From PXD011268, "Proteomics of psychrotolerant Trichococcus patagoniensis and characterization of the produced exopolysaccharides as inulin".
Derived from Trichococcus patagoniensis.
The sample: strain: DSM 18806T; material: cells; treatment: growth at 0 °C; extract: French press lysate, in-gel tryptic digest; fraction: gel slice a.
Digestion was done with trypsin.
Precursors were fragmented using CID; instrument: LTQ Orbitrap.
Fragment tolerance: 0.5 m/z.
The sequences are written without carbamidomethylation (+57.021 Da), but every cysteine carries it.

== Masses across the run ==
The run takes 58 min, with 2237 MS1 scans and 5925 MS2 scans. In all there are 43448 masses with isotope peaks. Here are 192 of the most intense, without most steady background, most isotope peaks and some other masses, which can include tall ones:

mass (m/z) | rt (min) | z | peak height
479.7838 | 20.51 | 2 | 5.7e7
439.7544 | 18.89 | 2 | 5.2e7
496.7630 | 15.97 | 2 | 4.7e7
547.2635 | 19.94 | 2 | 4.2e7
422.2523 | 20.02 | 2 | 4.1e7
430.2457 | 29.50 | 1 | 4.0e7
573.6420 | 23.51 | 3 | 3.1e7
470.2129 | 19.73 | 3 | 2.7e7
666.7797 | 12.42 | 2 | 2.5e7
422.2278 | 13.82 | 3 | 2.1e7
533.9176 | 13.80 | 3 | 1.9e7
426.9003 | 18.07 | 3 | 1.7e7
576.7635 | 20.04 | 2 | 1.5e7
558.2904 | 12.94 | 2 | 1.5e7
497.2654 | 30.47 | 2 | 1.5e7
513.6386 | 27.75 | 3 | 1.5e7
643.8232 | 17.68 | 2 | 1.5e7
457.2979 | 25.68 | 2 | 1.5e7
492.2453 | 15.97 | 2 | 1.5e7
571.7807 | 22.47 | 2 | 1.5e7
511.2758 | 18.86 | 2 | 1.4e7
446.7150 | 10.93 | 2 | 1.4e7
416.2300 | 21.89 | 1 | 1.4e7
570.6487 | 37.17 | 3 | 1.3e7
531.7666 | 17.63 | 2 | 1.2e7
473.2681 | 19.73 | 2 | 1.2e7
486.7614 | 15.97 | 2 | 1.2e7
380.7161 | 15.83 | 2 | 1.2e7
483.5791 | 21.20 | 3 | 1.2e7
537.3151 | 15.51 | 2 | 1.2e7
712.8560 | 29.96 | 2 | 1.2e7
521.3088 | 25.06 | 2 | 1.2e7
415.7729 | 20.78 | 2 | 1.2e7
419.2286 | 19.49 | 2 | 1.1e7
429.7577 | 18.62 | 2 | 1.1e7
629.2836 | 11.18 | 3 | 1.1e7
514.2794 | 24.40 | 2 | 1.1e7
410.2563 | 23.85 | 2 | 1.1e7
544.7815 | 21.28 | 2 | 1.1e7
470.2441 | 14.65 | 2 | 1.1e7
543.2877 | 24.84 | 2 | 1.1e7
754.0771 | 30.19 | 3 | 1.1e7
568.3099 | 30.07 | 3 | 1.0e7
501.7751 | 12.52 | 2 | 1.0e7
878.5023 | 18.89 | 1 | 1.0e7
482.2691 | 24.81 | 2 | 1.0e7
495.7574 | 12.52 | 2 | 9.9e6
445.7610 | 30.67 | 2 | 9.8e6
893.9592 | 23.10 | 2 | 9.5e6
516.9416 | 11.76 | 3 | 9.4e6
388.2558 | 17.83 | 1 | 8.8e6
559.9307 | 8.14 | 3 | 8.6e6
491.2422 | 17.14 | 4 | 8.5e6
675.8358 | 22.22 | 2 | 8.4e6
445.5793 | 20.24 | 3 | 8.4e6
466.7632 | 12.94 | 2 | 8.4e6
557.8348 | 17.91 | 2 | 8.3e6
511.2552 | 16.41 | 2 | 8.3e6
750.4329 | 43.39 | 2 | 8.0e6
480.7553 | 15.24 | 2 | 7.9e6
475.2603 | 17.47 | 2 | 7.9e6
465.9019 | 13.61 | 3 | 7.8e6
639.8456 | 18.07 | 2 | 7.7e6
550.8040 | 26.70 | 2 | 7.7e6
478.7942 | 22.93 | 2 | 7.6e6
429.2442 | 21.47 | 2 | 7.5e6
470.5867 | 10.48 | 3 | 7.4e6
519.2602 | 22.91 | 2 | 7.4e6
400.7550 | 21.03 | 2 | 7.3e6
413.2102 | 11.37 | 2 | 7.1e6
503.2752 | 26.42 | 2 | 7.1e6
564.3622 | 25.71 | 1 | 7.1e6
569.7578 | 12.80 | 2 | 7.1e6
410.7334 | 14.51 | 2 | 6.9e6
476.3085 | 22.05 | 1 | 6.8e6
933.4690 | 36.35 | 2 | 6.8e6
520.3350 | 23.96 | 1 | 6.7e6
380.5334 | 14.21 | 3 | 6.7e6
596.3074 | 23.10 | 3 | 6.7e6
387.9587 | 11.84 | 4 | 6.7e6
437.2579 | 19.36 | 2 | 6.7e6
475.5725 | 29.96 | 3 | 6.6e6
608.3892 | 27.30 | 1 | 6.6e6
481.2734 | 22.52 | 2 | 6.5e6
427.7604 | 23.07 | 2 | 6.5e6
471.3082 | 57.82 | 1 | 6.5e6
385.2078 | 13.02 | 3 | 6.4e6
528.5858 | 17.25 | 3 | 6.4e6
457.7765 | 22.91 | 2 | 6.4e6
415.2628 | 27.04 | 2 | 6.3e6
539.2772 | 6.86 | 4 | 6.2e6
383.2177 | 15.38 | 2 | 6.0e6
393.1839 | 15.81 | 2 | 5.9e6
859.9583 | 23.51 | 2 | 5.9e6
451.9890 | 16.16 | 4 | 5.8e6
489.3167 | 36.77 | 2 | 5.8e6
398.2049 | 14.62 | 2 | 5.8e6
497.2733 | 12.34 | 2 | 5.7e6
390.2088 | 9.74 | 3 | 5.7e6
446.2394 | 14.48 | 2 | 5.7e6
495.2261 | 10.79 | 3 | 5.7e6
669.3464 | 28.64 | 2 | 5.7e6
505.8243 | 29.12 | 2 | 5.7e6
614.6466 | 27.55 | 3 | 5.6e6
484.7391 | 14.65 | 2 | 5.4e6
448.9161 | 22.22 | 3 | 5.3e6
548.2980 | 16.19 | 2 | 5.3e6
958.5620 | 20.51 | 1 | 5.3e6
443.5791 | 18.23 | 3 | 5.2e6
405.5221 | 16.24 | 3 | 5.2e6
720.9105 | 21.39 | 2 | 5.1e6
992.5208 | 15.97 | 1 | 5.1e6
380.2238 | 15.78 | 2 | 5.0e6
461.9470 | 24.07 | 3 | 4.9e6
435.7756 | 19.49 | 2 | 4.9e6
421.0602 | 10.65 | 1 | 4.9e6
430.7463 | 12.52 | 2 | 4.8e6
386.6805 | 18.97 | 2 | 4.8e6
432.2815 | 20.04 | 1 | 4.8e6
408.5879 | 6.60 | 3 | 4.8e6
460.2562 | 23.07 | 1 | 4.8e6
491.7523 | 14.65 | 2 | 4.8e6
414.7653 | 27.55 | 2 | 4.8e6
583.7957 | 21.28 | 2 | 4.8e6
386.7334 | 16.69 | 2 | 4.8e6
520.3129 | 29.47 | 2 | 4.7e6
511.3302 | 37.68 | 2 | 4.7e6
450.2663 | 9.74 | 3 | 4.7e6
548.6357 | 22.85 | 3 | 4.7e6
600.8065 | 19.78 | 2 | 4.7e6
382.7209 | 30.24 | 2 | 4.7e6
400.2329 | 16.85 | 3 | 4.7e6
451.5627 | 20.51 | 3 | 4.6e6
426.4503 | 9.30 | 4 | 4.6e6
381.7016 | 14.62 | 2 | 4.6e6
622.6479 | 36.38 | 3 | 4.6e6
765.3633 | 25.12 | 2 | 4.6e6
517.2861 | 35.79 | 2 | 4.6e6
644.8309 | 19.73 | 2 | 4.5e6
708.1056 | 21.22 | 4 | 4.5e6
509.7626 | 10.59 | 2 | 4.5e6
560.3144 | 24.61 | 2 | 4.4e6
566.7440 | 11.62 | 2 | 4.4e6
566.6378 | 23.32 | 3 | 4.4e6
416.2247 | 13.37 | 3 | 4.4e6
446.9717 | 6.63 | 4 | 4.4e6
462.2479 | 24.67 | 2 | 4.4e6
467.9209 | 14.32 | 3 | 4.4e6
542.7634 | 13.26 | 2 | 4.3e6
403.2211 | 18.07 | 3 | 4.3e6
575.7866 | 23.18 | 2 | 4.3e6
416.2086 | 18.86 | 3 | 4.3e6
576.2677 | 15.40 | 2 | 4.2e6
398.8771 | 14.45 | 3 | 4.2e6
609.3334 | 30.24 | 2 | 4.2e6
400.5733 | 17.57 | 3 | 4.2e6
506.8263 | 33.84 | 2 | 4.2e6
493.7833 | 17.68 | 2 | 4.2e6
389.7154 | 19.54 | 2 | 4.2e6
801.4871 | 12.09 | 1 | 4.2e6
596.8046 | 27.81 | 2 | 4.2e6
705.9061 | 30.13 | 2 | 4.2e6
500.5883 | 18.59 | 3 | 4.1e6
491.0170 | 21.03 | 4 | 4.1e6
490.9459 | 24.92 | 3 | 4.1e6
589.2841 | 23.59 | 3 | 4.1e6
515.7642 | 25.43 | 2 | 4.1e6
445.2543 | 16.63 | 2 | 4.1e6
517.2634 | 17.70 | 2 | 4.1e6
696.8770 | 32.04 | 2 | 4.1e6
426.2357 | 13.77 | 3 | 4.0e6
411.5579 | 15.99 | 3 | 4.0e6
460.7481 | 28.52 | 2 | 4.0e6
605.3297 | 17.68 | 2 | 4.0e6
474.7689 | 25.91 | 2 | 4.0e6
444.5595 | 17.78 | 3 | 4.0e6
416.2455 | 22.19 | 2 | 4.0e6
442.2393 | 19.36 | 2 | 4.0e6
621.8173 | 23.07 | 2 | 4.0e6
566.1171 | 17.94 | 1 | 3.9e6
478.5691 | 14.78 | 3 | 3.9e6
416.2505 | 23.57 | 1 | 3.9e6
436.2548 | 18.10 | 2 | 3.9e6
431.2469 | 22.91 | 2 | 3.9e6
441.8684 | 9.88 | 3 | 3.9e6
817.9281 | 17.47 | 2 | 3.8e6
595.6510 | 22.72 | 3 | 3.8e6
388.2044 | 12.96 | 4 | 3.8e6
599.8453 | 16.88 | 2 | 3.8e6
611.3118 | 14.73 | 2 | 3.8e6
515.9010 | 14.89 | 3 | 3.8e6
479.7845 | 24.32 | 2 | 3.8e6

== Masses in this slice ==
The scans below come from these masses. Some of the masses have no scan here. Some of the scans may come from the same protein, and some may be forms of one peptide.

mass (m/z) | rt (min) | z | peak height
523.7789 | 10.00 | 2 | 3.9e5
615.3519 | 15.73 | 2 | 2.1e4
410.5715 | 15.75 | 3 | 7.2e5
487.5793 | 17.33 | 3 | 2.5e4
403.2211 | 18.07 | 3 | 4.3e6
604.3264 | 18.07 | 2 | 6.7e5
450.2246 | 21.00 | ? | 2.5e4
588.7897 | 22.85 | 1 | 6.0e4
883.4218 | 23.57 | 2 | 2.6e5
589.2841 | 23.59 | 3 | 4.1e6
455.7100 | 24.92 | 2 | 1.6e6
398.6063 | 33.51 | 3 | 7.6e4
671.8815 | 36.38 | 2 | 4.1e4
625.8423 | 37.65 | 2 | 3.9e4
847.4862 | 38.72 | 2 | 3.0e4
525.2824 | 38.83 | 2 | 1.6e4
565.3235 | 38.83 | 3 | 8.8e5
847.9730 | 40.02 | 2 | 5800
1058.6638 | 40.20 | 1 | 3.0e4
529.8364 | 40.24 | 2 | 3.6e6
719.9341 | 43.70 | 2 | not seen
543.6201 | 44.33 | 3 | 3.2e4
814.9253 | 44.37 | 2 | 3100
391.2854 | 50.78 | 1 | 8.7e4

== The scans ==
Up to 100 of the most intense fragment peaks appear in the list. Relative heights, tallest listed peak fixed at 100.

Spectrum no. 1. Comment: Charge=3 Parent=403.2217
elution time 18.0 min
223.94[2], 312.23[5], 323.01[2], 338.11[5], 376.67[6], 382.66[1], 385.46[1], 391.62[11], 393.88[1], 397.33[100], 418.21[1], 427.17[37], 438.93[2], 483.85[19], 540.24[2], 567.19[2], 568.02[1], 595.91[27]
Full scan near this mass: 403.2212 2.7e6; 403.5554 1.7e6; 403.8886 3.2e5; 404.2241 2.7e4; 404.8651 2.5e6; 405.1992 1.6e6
Peptide call: QLLTEREYR, high
Interpreted peaks: 312.23 y(4)^2+, 376.67 y(5)^2+, 427.17 y(6)^2+, 483.85 y(7)^2+, 397.33 p-H2O^3+

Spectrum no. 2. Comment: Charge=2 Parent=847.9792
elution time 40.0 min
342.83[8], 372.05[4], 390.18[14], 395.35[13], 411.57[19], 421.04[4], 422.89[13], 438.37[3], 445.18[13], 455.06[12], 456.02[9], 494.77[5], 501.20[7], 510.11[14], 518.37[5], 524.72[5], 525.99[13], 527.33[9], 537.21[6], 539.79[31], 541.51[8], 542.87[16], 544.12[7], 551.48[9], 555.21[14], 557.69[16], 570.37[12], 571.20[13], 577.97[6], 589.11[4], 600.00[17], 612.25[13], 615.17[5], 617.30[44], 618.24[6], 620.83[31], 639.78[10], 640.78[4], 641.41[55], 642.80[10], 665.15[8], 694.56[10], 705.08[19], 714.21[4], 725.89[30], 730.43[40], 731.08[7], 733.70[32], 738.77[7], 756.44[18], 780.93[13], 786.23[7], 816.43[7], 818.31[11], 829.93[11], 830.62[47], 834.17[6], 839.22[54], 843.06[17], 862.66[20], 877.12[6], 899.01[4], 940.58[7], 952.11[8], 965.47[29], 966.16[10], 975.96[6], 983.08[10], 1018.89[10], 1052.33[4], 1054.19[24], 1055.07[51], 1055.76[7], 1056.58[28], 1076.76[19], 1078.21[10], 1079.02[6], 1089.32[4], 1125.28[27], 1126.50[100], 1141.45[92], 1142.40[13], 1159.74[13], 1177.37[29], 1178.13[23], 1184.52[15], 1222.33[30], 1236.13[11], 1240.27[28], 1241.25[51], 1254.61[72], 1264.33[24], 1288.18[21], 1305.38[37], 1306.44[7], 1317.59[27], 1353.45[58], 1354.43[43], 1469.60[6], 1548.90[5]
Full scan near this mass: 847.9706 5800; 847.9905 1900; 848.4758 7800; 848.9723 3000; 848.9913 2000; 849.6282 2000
Peptide call: LLDLN[+0.9840]APNIIVQNEK, fairly high
Interpreted peaks: 390.18 y(3), 617.30 y(5), 730.43 y(6), 843.06 y(7), 1054.19 y(9), 1125.28 y(10), 1240.27 y(11), 620.83 y(11)^2+, 1353.45 y(12), 455.06 b(4), 1078.21 b(10), 1177.37 b(11), 1305.38 b(12), 372.05 y(3)-H2O, 600.00 y(5)-NH3, 1222.33 y(11)-H2O, 834.17 b(8)-H2O, 618.24 y(5) isotope, 1079.02 b(10) isotope, 1306.44 b(12) isotope, 1354.43 y(12) isotope

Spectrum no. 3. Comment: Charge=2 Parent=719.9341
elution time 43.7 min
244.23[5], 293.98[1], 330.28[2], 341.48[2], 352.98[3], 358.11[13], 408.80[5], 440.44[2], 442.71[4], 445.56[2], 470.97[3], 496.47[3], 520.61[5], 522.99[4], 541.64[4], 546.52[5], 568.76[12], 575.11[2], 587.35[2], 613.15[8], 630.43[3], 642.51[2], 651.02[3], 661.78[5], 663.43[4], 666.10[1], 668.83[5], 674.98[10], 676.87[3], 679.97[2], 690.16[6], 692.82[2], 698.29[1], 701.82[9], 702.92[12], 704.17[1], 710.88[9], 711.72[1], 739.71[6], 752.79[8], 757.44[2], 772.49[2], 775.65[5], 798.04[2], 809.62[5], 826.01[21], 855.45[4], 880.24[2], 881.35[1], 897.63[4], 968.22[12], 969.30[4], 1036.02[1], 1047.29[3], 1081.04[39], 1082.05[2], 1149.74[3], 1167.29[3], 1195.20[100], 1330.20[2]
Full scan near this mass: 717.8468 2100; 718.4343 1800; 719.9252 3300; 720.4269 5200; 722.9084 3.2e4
Peptide call: LLMLAAQNILNPK, high
Interpreted peaks: 826.01 y(7), 663.43 y(12)^2+, 613.15 b(6), 855.45 b(8), 1195.20 b(11), 880.24 y(8)-NH3, 358.11 b(3) or y(3), 968.22 y(9) or b(9), 710.88 p-H2O^2+, 881.35 y(8)-NH3 isotope

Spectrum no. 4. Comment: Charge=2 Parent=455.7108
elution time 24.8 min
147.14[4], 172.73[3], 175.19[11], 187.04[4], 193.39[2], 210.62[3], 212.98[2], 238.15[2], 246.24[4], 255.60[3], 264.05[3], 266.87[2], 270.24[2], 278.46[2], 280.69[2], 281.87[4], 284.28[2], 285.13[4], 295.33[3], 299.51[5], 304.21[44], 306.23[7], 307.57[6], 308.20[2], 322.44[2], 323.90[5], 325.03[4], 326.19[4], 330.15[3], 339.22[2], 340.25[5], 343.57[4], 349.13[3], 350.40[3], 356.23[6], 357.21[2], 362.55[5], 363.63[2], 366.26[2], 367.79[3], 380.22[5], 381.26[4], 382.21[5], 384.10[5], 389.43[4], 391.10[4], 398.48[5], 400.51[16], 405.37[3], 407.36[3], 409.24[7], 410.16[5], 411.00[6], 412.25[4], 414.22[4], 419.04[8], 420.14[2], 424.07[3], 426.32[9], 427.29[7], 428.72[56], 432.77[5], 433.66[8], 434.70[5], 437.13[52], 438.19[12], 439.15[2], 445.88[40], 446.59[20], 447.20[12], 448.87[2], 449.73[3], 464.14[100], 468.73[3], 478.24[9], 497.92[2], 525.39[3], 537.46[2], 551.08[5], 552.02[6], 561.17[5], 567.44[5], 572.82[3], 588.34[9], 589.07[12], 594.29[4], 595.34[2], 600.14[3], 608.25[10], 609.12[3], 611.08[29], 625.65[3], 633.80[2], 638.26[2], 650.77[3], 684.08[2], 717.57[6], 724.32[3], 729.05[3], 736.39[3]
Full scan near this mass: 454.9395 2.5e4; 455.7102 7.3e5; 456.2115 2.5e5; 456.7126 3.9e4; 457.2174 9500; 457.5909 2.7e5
Peptide call: EGLFCER, medium
Interpreted peaks: 175.19 y(1), 304.21 y(2), 464.14 y(3), 611.08 y(4), 724.32 y(5), 187.04 b(2), 589.07 b(5)-H2O, 446.59 p-H2O^2+

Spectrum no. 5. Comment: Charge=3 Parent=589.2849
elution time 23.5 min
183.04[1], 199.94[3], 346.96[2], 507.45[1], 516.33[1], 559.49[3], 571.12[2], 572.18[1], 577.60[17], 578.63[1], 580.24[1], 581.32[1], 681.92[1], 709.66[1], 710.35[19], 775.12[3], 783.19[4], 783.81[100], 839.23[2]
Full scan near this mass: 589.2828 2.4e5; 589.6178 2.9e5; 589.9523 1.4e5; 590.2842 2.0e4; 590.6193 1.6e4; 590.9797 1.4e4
Peptide call: AQFGNSFHAAM[+15.9949]GAEAIK, fairly high
Interpreted peaks: 710.35 y(14)^2+, 783.81 y(15)^2+, 199.94 b(2), 775.12 y(15)-H2O^2+

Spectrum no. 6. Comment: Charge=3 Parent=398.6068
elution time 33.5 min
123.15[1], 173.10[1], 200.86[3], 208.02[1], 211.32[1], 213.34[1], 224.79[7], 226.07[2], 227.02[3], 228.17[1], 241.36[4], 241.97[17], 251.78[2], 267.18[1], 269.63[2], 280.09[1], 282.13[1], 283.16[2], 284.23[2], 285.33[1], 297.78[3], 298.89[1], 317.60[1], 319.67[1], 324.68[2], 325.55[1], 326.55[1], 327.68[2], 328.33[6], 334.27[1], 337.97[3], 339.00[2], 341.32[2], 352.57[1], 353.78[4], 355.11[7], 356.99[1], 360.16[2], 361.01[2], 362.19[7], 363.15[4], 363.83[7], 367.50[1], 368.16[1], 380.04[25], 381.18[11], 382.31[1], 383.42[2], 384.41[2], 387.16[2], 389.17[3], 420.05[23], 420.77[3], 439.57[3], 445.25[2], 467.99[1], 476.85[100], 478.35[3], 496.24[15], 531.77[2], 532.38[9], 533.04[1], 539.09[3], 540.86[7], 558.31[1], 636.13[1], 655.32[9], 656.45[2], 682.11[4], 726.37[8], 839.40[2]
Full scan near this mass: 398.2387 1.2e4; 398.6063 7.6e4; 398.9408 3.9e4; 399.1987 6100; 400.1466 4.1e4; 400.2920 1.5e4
Peptide call: LQILAPIIKGK, high
Interpreted peaks: 445.25 y(4), 655.32 y(6), 328.33 y(6)^2+, 726.37 y(7), 363.83 y(7)^2+, 420.05 y(8)^2+, 476.85 y(9)^2+, 540.86 y(10)^2+, 241.97 b(2), 355.11 b(3), 496.24 b(9)^2+, 532.38 y(10)-NH3^2+, 656.45 y(6) isotope

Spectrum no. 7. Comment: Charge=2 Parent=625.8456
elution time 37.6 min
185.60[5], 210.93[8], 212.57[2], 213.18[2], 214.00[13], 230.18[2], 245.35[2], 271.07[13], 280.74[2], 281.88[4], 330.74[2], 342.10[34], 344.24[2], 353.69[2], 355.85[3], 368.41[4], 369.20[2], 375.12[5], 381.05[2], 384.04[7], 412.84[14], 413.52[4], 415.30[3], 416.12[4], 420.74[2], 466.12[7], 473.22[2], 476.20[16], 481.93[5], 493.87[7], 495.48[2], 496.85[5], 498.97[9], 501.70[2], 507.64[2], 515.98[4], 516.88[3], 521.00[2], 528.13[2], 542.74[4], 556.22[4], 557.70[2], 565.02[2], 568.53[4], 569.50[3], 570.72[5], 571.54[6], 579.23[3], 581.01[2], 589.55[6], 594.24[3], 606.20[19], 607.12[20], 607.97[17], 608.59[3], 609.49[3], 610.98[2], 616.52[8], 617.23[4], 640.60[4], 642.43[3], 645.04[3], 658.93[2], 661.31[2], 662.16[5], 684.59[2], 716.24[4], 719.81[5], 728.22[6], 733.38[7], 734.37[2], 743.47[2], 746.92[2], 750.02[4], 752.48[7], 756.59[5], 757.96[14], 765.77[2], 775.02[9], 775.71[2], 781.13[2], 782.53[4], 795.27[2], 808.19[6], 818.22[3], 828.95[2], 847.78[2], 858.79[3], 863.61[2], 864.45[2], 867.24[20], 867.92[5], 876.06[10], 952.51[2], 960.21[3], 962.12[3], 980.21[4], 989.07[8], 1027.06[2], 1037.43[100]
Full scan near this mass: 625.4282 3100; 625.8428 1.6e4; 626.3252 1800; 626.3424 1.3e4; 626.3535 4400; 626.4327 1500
Peptide call: NVGLDYLTLSR, high
Interpreted peaks: 375.12 y(3), 476.20 y(4), 867.24 y(7), 1037.43 y(9), 214.00 b(2), 271.07 b(3), 384.04 b(4), 498.97 b(5), 662.16 b(6), 775.02 b(7), 876.06 b(8), 645.04 b(6)-NH3

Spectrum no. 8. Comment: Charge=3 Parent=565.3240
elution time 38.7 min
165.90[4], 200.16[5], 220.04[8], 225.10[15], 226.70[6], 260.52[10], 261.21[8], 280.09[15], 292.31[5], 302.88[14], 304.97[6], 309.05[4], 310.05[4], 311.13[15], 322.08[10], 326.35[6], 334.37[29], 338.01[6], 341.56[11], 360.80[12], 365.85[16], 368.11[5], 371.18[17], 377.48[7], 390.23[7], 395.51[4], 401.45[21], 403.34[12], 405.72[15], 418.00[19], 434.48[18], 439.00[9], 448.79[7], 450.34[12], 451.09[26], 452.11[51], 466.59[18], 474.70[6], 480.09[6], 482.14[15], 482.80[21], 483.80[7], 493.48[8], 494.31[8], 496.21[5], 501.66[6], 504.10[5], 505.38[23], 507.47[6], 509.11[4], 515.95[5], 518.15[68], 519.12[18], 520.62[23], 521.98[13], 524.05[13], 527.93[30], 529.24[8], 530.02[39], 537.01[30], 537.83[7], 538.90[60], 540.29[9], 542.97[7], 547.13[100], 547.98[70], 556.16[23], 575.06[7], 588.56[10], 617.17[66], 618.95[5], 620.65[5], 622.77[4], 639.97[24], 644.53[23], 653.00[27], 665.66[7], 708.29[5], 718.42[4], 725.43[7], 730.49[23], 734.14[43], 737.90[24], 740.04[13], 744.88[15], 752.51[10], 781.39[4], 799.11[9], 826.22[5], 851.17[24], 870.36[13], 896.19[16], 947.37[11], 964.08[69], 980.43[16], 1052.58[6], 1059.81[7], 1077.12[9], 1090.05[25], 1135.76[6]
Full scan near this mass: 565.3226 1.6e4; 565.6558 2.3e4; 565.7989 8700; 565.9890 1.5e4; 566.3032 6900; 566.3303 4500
Peptide call: LLDLNAPNIIVQNEK, high
Interpreted peaks: 390.23 y(3), 518.15 y(4), 617.17 y(5), 309.05 y(5)^2+, 365.85 y(6)^2+, 527.93 y(9)^2+, 734.14 y(13)^2+, 851.17 b(8), 482.80 b(9)^2+, 538.90 b(10)^2+, 653.00 b(12)^2+, 519.12 y(4) isotope

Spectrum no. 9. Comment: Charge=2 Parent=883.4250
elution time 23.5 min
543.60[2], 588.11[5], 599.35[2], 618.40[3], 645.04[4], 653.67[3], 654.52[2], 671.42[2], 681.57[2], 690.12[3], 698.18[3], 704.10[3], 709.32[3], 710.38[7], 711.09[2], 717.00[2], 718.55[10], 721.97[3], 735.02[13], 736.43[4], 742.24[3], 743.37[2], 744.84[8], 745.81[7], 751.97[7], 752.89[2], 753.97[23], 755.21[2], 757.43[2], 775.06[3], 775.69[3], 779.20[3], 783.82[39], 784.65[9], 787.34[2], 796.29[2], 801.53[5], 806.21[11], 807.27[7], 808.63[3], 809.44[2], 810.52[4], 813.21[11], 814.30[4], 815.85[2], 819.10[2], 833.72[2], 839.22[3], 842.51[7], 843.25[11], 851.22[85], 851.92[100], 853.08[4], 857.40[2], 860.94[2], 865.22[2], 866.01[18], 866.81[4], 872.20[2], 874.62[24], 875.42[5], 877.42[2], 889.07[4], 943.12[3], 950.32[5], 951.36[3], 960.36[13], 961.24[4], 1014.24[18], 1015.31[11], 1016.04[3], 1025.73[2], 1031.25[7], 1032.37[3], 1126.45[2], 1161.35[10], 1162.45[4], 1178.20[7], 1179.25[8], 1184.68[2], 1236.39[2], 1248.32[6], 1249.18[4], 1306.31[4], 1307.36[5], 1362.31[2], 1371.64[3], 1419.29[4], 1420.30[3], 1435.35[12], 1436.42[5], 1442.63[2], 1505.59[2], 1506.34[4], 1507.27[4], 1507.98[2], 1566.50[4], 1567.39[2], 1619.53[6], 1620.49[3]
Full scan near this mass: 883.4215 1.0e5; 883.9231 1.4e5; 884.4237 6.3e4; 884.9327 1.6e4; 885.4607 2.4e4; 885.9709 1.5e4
Peptide call: AQFGNSFHAAM[+15.9949]GAEAIK, high
Interpreted peaks: 806.21 y(8), 1161.35 y(11), 1248.32 y(12), 1566.50 y(15), 783.82 y(15)^2+, 960.36 b(9), 1031.25 b(10), 1178.20 b(11), 1306.31 b(13), 1435.35 b(14), 718.55 b(14)^2+, 1506.34 b(15), 1619.53 b(16), 872.20 b(8)-NH3, 943.12 b(9)-NH3, 735.02 b(7)-NH3 or y(7), 1014.24 y(10) or b(10)-NH3, 961.24 b(9) isotope, 1032.37 b(10) isotope, 1162.45 y(11) isotope, 1249.18 y(12) isotope, 1436.42 b(14) isotope, 1507.27 b(15) isotope, 1567.39 y(15) isotope, 1620.49 b(16) isotope

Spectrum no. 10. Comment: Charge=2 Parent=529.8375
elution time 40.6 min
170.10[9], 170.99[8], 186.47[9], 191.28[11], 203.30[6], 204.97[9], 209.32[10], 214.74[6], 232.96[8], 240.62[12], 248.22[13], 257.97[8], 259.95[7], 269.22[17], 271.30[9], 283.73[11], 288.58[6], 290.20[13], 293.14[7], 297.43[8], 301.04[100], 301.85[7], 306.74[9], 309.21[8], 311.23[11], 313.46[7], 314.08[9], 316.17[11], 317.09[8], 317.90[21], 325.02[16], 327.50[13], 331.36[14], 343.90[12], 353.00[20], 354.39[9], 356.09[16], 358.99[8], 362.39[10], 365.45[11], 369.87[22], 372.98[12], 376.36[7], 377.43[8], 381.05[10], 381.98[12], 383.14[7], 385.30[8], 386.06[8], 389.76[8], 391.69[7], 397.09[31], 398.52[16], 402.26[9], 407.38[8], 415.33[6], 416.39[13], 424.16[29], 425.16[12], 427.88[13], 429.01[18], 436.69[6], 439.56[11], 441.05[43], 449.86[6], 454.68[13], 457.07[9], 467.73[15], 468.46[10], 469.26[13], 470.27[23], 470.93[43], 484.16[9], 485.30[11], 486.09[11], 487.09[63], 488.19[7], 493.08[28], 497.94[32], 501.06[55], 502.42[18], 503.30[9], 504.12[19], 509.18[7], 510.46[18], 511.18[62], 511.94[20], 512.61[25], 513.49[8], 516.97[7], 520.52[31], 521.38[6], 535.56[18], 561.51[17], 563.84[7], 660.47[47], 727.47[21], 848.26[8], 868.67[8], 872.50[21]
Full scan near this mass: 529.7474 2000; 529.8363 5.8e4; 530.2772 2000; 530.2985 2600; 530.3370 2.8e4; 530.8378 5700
Peptide call: SVIVVGPFLK, fairly high
Interpreted peaks: 259.95 y(2), 504.12 y(4), 660.47 y(6), 872.50 y(8), 436.69 y(8)^2+, 381.05 b(4)-H2O, 520.52 p-H2O^2+

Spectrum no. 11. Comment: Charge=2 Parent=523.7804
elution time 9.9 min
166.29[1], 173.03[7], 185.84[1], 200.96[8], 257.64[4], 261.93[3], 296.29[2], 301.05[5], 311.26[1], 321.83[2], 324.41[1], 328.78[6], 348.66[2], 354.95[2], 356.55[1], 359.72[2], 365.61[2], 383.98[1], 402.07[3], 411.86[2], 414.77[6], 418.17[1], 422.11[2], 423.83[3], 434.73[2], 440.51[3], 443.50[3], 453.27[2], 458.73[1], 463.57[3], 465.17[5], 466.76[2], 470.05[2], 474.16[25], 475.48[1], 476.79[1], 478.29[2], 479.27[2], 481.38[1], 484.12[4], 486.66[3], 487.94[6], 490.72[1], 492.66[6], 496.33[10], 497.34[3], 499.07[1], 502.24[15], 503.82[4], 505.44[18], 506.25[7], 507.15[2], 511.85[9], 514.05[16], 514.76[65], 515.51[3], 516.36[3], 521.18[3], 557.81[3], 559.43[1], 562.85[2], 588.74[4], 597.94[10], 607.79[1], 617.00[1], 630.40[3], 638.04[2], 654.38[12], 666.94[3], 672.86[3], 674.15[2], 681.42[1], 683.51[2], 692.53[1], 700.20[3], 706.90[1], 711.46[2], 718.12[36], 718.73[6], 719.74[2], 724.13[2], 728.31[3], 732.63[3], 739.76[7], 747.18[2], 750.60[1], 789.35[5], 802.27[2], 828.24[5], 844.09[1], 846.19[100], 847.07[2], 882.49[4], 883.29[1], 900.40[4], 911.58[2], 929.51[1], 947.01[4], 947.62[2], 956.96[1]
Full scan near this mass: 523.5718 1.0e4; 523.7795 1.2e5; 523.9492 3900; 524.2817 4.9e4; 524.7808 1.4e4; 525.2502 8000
Peptide call: VTGATENNLK, fairly high
Interpreted peaks: 487.94 y(4), 718.12 y(6), 846.19 y(8), 474.16 y(9)^2+, 200.96 b(2), 900.40 b(9), 700.20 y(6)-H2O, 828.24 y(8)-H2O, 173.03 a(2), 301.05 a(4), 514.76 p-H2O^2+, 847.07 y(8) isotope

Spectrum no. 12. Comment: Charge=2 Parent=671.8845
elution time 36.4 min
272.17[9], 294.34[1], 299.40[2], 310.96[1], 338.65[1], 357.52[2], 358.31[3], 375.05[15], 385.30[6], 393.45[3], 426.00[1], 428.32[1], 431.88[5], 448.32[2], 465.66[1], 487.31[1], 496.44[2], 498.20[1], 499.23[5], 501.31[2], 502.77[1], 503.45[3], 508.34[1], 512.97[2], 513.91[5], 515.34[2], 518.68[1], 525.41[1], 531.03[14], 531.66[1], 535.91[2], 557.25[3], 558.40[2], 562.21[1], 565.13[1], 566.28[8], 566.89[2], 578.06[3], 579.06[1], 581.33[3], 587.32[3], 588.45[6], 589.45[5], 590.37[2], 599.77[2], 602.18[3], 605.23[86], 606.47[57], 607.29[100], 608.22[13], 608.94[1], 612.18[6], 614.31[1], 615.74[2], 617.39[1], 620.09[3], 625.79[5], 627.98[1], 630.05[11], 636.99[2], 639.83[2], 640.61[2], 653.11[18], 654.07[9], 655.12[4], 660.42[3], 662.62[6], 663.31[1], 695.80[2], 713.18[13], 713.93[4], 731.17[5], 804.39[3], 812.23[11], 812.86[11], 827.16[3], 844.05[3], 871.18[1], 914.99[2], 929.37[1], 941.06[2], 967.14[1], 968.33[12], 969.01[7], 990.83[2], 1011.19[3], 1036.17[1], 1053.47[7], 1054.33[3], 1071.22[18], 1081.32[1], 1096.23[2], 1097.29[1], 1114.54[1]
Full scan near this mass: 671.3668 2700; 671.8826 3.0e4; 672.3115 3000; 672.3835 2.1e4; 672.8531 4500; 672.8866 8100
Peptide call: M[+15.9949]NLGVVTLNIPR, high
Interpreted peaks: 272.17 y(2), 499.23 y(4), 812.23 y(7), 968.33 y(9), 375.05 b(3), 431.88 b(4), 531.03 b(5), 630.05 b(6), 731.17 b(7), 1071.22 b(10), 512.97 b(5)-H2O, 513.91 b(5)-NH3, 827.16 b(8)-NH3, 1053.47 b(10)-H2O, 602.18 a(6), 713.18 y(6) or b(7)-H2O

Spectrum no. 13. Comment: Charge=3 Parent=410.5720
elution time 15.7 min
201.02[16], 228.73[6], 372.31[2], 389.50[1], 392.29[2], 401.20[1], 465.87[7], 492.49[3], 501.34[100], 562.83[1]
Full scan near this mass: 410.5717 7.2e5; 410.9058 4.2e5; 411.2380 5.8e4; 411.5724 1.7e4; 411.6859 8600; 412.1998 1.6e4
Peptide call: DIASNIKNAKR, fairly high
Interpreted peaks: 465.87 y(8)^2+, 492.49 y(9)-H2O^2+, 201.02 a(2), 501.34 y(9)^2+ or b(5)

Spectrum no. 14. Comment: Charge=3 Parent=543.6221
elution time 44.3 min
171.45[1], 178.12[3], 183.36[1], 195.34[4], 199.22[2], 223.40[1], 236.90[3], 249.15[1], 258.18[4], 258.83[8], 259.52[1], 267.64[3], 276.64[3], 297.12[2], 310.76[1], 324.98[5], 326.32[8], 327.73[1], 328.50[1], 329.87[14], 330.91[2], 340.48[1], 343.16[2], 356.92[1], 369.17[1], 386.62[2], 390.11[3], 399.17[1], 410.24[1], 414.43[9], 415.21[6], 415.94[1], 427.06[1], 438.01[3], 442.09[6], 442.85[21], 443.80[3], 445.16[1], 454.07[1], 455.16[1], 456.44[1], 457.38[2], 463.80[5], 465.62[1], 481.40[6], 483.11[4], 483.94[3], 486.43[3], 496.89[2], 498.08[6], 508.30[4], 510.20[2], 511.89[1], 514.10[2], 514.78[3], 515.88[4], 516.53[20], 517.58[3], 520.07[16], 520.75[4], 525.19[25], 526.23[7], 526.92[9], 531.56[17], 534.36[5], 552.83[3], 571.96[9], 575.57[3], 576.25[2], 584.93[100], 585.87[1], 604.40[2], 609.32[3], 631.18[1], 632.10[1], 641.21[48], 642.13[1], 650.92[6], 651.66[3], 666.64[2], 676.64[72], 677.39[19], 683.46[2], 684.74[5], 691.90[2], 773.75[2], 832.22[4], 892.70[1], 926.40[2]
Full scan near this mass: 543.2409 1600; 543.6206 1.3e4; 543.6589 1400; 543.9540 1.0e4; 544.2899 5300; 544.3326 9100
Peptide call: EM[+15.9949]AIELFKPFLM[+15.9949]K, fairly high
Interpreted peaks: 326.32 y(5)^2+, 463.80 y(7)^2+, 520.07 y(8)^2+, 584.93 y(9)^2+, 641.21 y(10)^2+, 676.64 y(11)^2+

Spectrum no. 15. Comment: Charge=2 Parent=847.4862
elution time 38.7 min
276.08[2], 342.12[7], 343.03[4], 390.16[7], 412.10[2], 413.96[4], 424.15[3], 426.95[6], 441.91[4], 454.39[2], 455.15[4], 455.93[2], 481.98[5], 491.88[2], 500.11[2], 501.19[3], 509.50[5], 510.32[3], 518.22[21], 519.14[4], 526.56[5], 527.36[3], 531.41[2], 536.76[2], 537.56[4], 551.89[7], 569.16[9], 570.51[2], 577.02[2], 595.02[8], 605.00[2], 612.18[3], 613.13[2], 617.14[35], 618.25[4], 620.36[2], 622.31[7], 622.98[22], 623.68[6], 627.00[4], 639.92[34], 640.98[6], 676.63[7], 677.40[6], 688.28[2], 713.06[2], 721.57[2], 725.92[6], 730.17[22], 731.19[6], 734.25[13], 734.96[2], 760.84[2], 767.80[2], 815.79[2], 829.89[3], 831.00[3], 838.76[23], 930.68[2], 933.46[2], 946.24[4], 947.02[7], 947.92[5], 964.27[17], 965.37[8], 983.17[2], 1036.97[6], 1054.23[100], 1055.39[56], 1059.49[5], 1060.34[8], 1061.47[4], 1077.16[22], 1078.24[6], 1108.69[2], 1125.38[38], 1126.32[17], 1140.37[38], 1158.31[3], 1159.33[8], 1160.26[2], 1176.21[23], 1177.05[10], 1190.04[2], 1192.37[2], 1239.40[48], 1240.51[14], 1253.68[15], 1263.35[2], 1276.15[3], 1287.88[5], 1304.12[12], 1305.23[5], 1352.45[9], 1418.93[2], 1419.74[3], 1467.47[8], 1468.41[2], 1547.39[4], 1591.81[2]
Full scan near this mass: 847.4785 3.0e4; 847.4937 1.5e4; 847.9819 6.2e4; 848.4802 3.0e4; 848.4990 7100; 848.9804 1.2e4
The same neutral mass as scan 8, in a different charge state and at about the same time. Recurring here: that scan's y(4), y(5) and y(13)^2+.
Peptide call: LLDLNAPNIIVQNEK, high
Interpreted peaks: 518.22 y(4), 617.14 y(5), 730.17 y(6), 1054.23 y(9), 1125.38 y(10), 1239.40 y(11), 1352.45 y(12), 676.63 y(12)^2+, 1467.47 y(13), 734.25 y(13)^2+, 342.12 b(3), 455.15 b(4), 569.16 b(5), 639.92 b(6), 964.27 b(9), 1077.16 b(10), 1176.21 b(11), 500.11 y(4)-H2O, 713.06 y(6)-NH3, 622.98 b(6)-NH3, 946.24 b(9)-H2O, 1059.49 b(10)-H2O, 1060.34 b(10)-NH3, 1158.31 b(11)-H2O, 1159.33 b(11)-NH3, 426.95 a(4), 612.18 a(6), 519.14 y(4) isotope, 618.25 y(5) isotope, 640.98 b(6) isotope, 731.19 y(6) isotope, 965.37 b(9) isotope, 1055.39 y(9) isotope, 1061.47 b(10)-NH3 isotope, 1078.24 b(10) isotope, 1126.32 y(10) isotope, 1160.26 b(11)-NH3 isotope, 1177.05 b(11) isotope, 1240.51 y(11) isotope, 1468.41 y(13) isotope

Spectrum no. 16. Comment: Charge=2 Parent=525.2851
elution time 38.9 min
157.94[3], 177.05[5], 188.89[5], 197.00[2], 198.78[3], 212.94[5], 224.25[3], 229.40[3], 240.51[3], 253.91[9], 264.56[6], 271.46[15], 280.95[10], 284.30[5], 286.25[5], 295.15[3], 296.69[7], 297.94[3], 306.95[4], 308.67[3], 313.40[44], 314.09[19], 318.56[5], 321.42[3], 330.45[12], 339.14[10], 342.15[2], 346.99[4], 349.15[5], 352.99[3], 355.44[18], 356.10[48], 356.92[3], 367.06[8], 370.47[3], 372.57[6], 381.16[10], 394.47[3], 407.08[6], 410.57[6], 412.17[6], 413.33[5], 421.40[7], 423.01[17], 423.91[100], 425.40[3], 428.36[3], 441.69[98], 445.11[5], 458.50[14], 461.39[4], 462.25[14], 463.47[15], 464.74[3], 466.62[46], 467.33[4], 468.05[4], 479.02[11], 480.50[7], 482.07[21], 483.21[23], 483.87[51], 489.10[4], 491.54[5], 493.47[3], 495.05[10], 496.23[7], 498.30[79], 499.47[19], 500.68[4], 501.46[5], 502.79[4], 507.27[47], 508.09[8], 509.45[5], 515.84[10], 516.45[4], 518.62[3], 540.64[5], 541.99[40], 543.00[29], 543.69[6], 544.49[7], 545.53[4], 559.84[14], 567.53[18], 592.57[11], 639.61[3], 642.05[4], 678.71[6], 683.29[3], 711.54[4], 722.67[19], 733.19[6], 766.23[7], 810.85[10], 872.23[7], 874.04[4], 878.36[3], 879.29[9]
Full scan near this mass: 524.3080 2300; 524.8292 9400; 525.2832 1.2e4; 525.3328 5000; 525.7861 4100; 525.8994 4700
Peptide call: unassigned

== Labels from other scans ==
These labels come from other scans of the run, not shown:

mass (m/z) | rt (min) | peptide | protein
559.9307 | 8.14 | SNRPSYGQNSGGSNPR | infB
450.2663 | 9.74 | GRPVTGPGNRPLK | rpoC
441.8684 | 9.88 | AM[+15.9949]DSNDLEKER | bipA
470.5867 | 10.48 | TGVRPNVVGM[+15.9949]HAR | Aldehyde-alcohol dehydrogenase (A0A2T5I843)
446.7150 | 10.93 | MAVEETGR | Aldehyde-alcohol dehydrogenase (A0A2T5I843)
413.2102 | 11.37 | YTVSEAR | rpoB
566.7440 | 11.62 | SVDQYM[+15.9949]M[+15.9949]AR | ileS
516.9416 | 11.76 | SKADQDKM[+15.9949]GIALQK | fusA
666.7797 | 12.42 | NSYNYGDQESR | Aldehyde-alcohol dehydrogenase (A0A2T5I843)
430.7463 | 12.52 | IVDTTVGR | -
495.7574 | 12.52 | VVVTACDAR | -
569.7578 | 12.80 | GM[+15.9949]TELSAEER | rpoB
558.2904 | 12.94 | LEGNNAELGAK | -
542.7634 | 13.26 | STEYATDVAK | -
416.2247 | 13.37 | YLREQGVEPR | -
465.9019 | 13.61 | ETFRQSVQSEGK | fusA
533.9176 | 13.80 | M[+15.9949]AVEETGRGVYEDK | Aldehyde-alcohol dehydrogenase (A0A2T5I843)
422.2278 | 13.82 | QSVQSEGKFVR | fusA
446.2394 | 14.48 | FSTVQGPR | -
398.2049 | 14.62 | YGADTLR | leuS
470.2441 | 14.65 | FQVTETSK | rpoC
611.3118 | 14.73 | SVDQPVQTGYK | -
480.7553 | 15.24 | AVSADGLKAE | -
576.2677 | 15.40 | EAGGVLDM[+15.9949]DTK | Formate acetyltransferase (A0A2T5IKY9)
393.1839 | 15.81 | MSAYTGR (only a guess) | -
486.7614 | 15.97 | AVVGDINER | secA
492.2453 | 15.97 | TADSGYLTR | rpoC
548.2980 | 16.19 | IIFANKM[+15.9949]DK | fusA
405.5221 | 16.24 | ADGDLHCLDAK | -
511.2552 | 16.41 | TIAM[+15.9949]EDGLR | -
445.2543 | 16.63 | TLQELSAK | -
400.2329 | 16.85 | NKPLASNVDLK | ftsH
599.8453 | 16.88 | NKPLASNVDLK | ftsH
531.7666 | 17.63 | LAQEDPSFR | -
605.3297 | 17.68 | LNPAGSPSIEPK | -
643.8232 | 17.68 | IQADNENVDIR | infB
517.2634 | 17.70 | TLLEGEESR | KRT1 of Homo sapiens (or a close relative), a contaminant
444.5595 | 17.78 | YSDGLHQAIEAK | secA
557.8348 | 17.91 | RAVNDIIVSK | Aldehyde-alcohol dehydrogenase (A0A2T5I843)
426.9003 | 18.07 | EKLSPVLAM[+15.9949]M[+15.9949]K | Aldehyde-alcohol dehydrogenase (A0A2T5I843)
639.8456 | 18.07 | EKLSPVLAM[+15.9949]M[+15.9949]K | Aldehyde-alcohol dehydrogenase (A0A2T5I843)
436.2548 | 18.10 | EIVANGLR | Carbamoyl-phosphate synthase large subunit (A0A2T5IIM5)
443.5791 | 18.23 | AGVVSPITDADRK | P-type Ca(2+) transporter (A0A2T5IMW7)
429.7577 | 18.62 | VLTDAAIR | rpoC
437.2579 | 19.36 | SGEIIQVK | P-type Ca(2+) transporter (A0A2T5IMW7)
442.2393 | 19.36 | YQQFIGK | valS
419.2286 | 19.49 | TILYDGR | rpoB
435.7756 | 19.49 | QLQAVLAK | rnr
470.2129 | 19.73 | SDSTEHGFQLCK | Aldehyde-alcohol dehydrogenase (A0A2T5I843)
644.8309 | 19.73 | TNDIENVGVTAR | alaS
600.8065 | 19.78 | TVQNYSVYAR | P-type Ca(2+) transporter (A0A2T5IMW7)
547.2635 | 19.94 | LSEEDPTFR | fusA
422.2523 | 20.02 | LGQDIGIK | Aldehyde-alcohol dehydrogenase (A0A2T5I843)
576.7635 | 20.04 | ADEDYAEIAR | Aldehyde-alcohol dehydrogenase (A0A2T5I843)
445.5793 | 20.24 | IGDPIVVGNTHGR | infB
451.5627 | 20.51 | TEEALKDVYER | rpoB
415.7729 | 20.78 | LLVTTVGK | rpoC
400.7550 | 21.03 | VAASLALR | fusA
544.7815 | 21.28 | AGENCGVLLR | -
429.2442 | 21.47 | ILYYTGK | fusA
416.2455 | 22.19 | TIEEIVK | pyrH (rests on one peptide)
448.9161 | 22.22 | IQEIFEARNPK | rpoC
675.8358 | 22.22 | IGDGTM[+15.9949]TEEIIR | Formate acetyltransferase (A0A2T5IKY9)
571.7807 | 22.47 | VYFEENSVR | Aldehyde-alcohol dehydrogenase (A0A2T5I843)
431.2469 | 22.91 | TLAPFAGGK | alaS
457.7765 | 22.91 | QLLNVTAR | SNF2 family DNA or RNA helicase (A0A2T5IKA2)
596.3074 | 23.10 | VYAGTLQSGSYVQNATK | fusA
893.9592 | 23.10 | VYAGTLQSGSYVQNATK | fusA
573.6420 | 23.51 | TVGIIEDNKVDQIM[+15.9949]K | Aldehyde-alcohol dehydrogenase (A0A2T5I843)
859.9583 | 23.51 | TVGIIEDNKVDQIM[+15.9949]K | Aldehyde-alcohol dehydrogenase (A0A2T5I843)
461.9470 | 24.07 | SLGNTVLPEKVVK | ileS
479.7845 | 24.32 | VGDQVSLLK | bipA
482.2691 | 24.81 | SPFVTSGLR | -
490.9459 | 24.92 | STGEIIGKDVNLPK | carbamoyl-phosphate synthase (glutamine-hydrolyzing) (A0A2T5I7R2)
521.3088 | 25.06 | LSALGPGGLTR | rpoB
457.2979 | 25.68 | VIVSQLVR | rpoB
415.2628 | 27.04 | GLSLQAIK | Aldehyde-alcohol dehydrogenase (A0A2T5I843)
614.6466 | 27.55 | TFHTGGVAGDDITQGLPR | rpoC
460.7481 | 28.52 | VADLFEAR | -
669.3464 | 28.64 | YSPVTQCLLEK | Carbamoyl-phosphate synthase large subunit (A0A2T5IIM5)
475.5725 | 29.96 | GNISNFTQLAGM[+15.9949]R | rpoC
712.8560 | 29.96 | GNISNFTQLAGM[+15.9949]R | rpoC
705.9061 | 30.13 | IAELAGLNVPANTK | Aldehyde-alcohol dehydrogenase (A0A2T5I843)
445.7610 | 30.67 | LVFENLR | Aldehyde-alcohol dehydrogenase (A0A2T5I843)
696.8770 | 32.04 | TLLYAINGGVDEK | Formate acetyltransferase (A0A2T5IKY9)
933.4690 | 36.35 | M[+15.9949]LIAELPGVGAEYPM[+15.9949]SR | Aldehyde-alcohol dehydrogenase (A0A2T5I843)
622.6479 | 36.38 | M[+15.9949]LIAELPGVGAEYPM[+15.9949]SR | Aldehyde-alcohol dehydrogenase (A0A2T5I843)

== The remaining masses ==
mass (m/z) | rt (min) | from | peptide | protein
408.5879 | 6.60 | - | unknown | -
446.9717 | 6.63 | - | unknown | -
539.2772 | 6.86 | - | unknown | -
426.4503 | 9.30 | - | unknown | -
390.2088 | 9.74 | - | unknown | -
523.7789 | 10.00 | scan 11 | VTGATENNLK | uvrA
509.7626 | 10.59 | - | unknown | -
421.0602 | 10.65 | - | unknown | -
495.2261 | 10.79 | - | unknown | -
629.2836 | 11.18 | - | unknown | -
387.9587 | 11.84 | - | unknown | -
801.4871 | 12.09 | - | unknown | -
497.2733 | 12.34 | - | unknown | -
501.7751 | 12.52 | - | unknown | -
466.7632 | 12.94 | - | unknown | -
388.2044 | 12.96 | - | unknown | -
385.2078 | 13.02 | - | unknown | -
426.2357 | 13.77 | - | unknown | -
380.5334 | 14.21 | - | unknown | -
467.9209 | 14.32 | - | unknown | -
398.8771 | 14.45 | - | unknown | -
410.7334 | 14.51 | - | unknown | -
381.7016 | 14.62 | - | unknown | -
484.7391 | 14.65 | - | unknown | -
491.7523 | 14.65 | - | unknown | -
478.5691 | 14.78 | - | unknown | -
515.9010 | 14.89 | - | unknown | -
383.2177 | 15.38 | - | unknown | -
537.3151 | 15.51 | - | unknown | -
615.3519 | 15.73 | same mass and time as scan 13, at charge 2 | DIASNIKNAKR | rpoC
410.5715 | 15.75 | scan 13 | DIASNIKNAKR | rpoC
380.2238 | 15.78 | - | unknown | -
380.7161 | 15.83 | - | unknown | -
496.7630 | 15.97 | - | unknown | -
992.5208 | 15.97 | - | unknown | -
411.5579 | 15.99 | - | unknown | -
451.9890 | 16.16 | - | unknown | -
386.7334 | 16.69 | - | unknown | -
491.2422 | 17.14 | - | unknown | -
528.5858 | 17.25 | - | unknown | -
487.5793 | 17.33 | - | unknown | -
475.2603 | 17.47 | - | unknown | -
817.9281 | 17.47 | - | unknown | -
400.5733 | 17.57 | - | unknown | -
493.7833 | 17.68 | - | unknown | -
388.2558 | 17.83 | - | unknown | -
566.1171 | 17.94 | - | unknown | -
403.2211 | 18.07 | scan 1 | QLLTEREYR | rpoC
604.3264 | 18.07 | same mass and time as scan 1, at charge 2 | QLLTEREYR | rpoC
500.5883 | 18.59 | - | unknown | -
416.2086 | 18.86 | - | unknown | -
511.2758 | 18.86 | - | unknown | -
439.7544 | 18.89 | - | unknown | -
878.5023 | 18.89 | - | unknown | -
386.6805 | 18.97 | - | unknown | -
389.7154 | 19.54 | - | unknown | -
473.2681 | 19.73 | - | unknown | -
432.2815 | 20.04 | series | probably an ethoxylated polymer, in a series with steps of C2H4O | -
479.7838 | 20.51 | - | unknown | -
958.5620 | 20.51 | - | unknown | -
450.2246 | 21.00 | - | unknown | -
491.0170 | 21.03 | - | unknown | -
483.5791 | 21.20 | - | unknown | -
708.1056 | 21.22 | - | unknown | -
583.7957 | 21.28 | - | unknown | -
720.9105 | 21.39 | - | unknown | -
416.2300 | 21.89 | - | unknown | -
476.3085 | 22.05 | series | probably an ethoxylated polymer, in a series with steps of C2H4O | -
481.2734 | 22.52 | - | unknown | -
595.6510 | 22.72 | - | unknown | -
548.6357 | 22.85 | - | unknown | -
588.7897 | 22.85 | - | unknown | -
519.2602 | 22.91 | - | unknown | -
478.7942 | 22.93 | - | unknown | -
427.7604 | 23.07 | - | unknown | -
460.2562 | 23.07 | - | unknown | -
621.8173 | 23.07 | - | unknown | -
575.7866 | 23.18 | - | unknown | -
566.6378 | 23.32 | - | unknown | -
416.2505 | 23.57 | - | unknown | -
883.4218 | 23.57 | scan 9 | AQFGNSFHAAM[+15.9949]GAEAIK | rpoC
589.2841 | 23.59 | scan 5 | AQFGNSFHAAM[+15.9949]GAEAIK | rpoC
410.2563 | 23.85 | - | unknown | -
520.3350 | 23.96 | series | probably an ethoxylated polymer, in a series with steps of C2H4O | -
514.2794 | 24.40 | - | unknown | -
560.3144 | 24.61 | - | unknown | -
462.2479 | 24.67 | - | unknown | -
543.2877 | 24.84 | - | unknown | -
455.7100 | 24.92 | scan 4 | EGLFCER (uncertain) | rpoC, if the peptide is right
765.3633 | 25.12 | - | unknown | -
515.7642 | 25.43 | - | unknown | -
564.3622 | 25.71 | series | probably an ethoxylated polymer, in a series with steps of C2H4O | -
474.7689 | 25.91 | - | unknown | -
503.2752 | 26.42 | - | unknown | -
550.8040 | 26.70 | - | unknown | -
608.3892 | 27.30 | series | probably an ethoxylated polymer, in a series with steps of C2H4O | -
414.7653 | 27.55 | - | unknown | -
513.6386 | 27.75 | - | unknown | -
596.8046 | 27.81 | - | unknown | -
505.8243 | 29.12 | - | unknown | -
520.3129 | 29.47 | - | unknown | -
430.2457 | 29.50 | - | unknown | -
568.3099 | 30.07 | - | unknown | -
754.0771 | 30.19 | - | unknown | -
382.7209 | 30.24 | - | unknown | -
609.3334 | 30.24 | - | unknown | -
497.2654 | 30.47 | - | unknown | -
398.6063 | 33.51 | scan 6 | LQILAPIIKGK | uvrA
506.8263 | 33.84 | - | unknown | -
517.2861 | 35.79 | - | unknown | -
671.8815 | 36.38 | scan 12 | M[+15.9949]NLGVVTLNIPR | Ribonucleoside-triphosphate reductase class III catalytic subunit (A0A2T5IJN1)
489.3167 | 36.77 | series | probably an ethoxylated polymer, in a series with steps of C2H4O | -
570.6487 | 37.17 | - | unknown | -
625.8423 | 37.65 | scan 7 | NVGLDYLTLSR | uvrA
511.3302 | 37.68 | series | probably an ethoxylated polymer, in a series with steps of C2H4O | -
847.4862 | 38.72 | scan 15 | LLDLNAPNIIVQNEK | rpoC
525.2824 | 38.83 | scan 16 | unknown | -
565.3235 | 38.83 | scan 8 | LLDLNAPNIIVQNEK | rpoC
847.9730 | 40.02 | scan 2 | LLDLN[+0.9840]APNIIVQNEK | rpoC
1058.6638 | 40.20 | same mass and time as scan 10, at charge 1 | SVIVVGPFLK | rpoC
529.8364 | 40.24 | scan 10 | SVIVVGPFLK | rpoC
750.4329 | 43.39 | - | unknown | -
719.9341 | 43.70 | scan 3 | LLMLAAQNILNPK | rpoC
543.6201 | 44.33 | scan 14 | EM[+15.9949]AIELFKPFLM[+15.9949]K | rpoC
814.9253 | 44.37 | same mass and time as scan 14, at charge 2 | EM[+15.9949]AIELFKPFLM[+15.9949]K | rpoC
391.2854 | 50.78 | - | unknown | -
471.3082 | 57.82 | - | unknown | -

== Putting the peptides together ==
- Scans 1, 2, 3, 5, 8, 9, 10, 13, 14 and 15: 7 peptides of DNA-directed RNA polymerase subunit beta' (rpoC, A0A2T5IJC0). These scans cover residues 148-156, 160-176, 271-285, 342-351, 360-372, 378-388 and 471-483 of its 1214 residues. Scan 4 may belong here too.
- Scans 6, 7 and 11: 3 peptides of UvrABC system protein A (uvrA, A0A2T5IMH8). These scans cover residues 150-160, 472-482 and 614-623 of its 949 residues.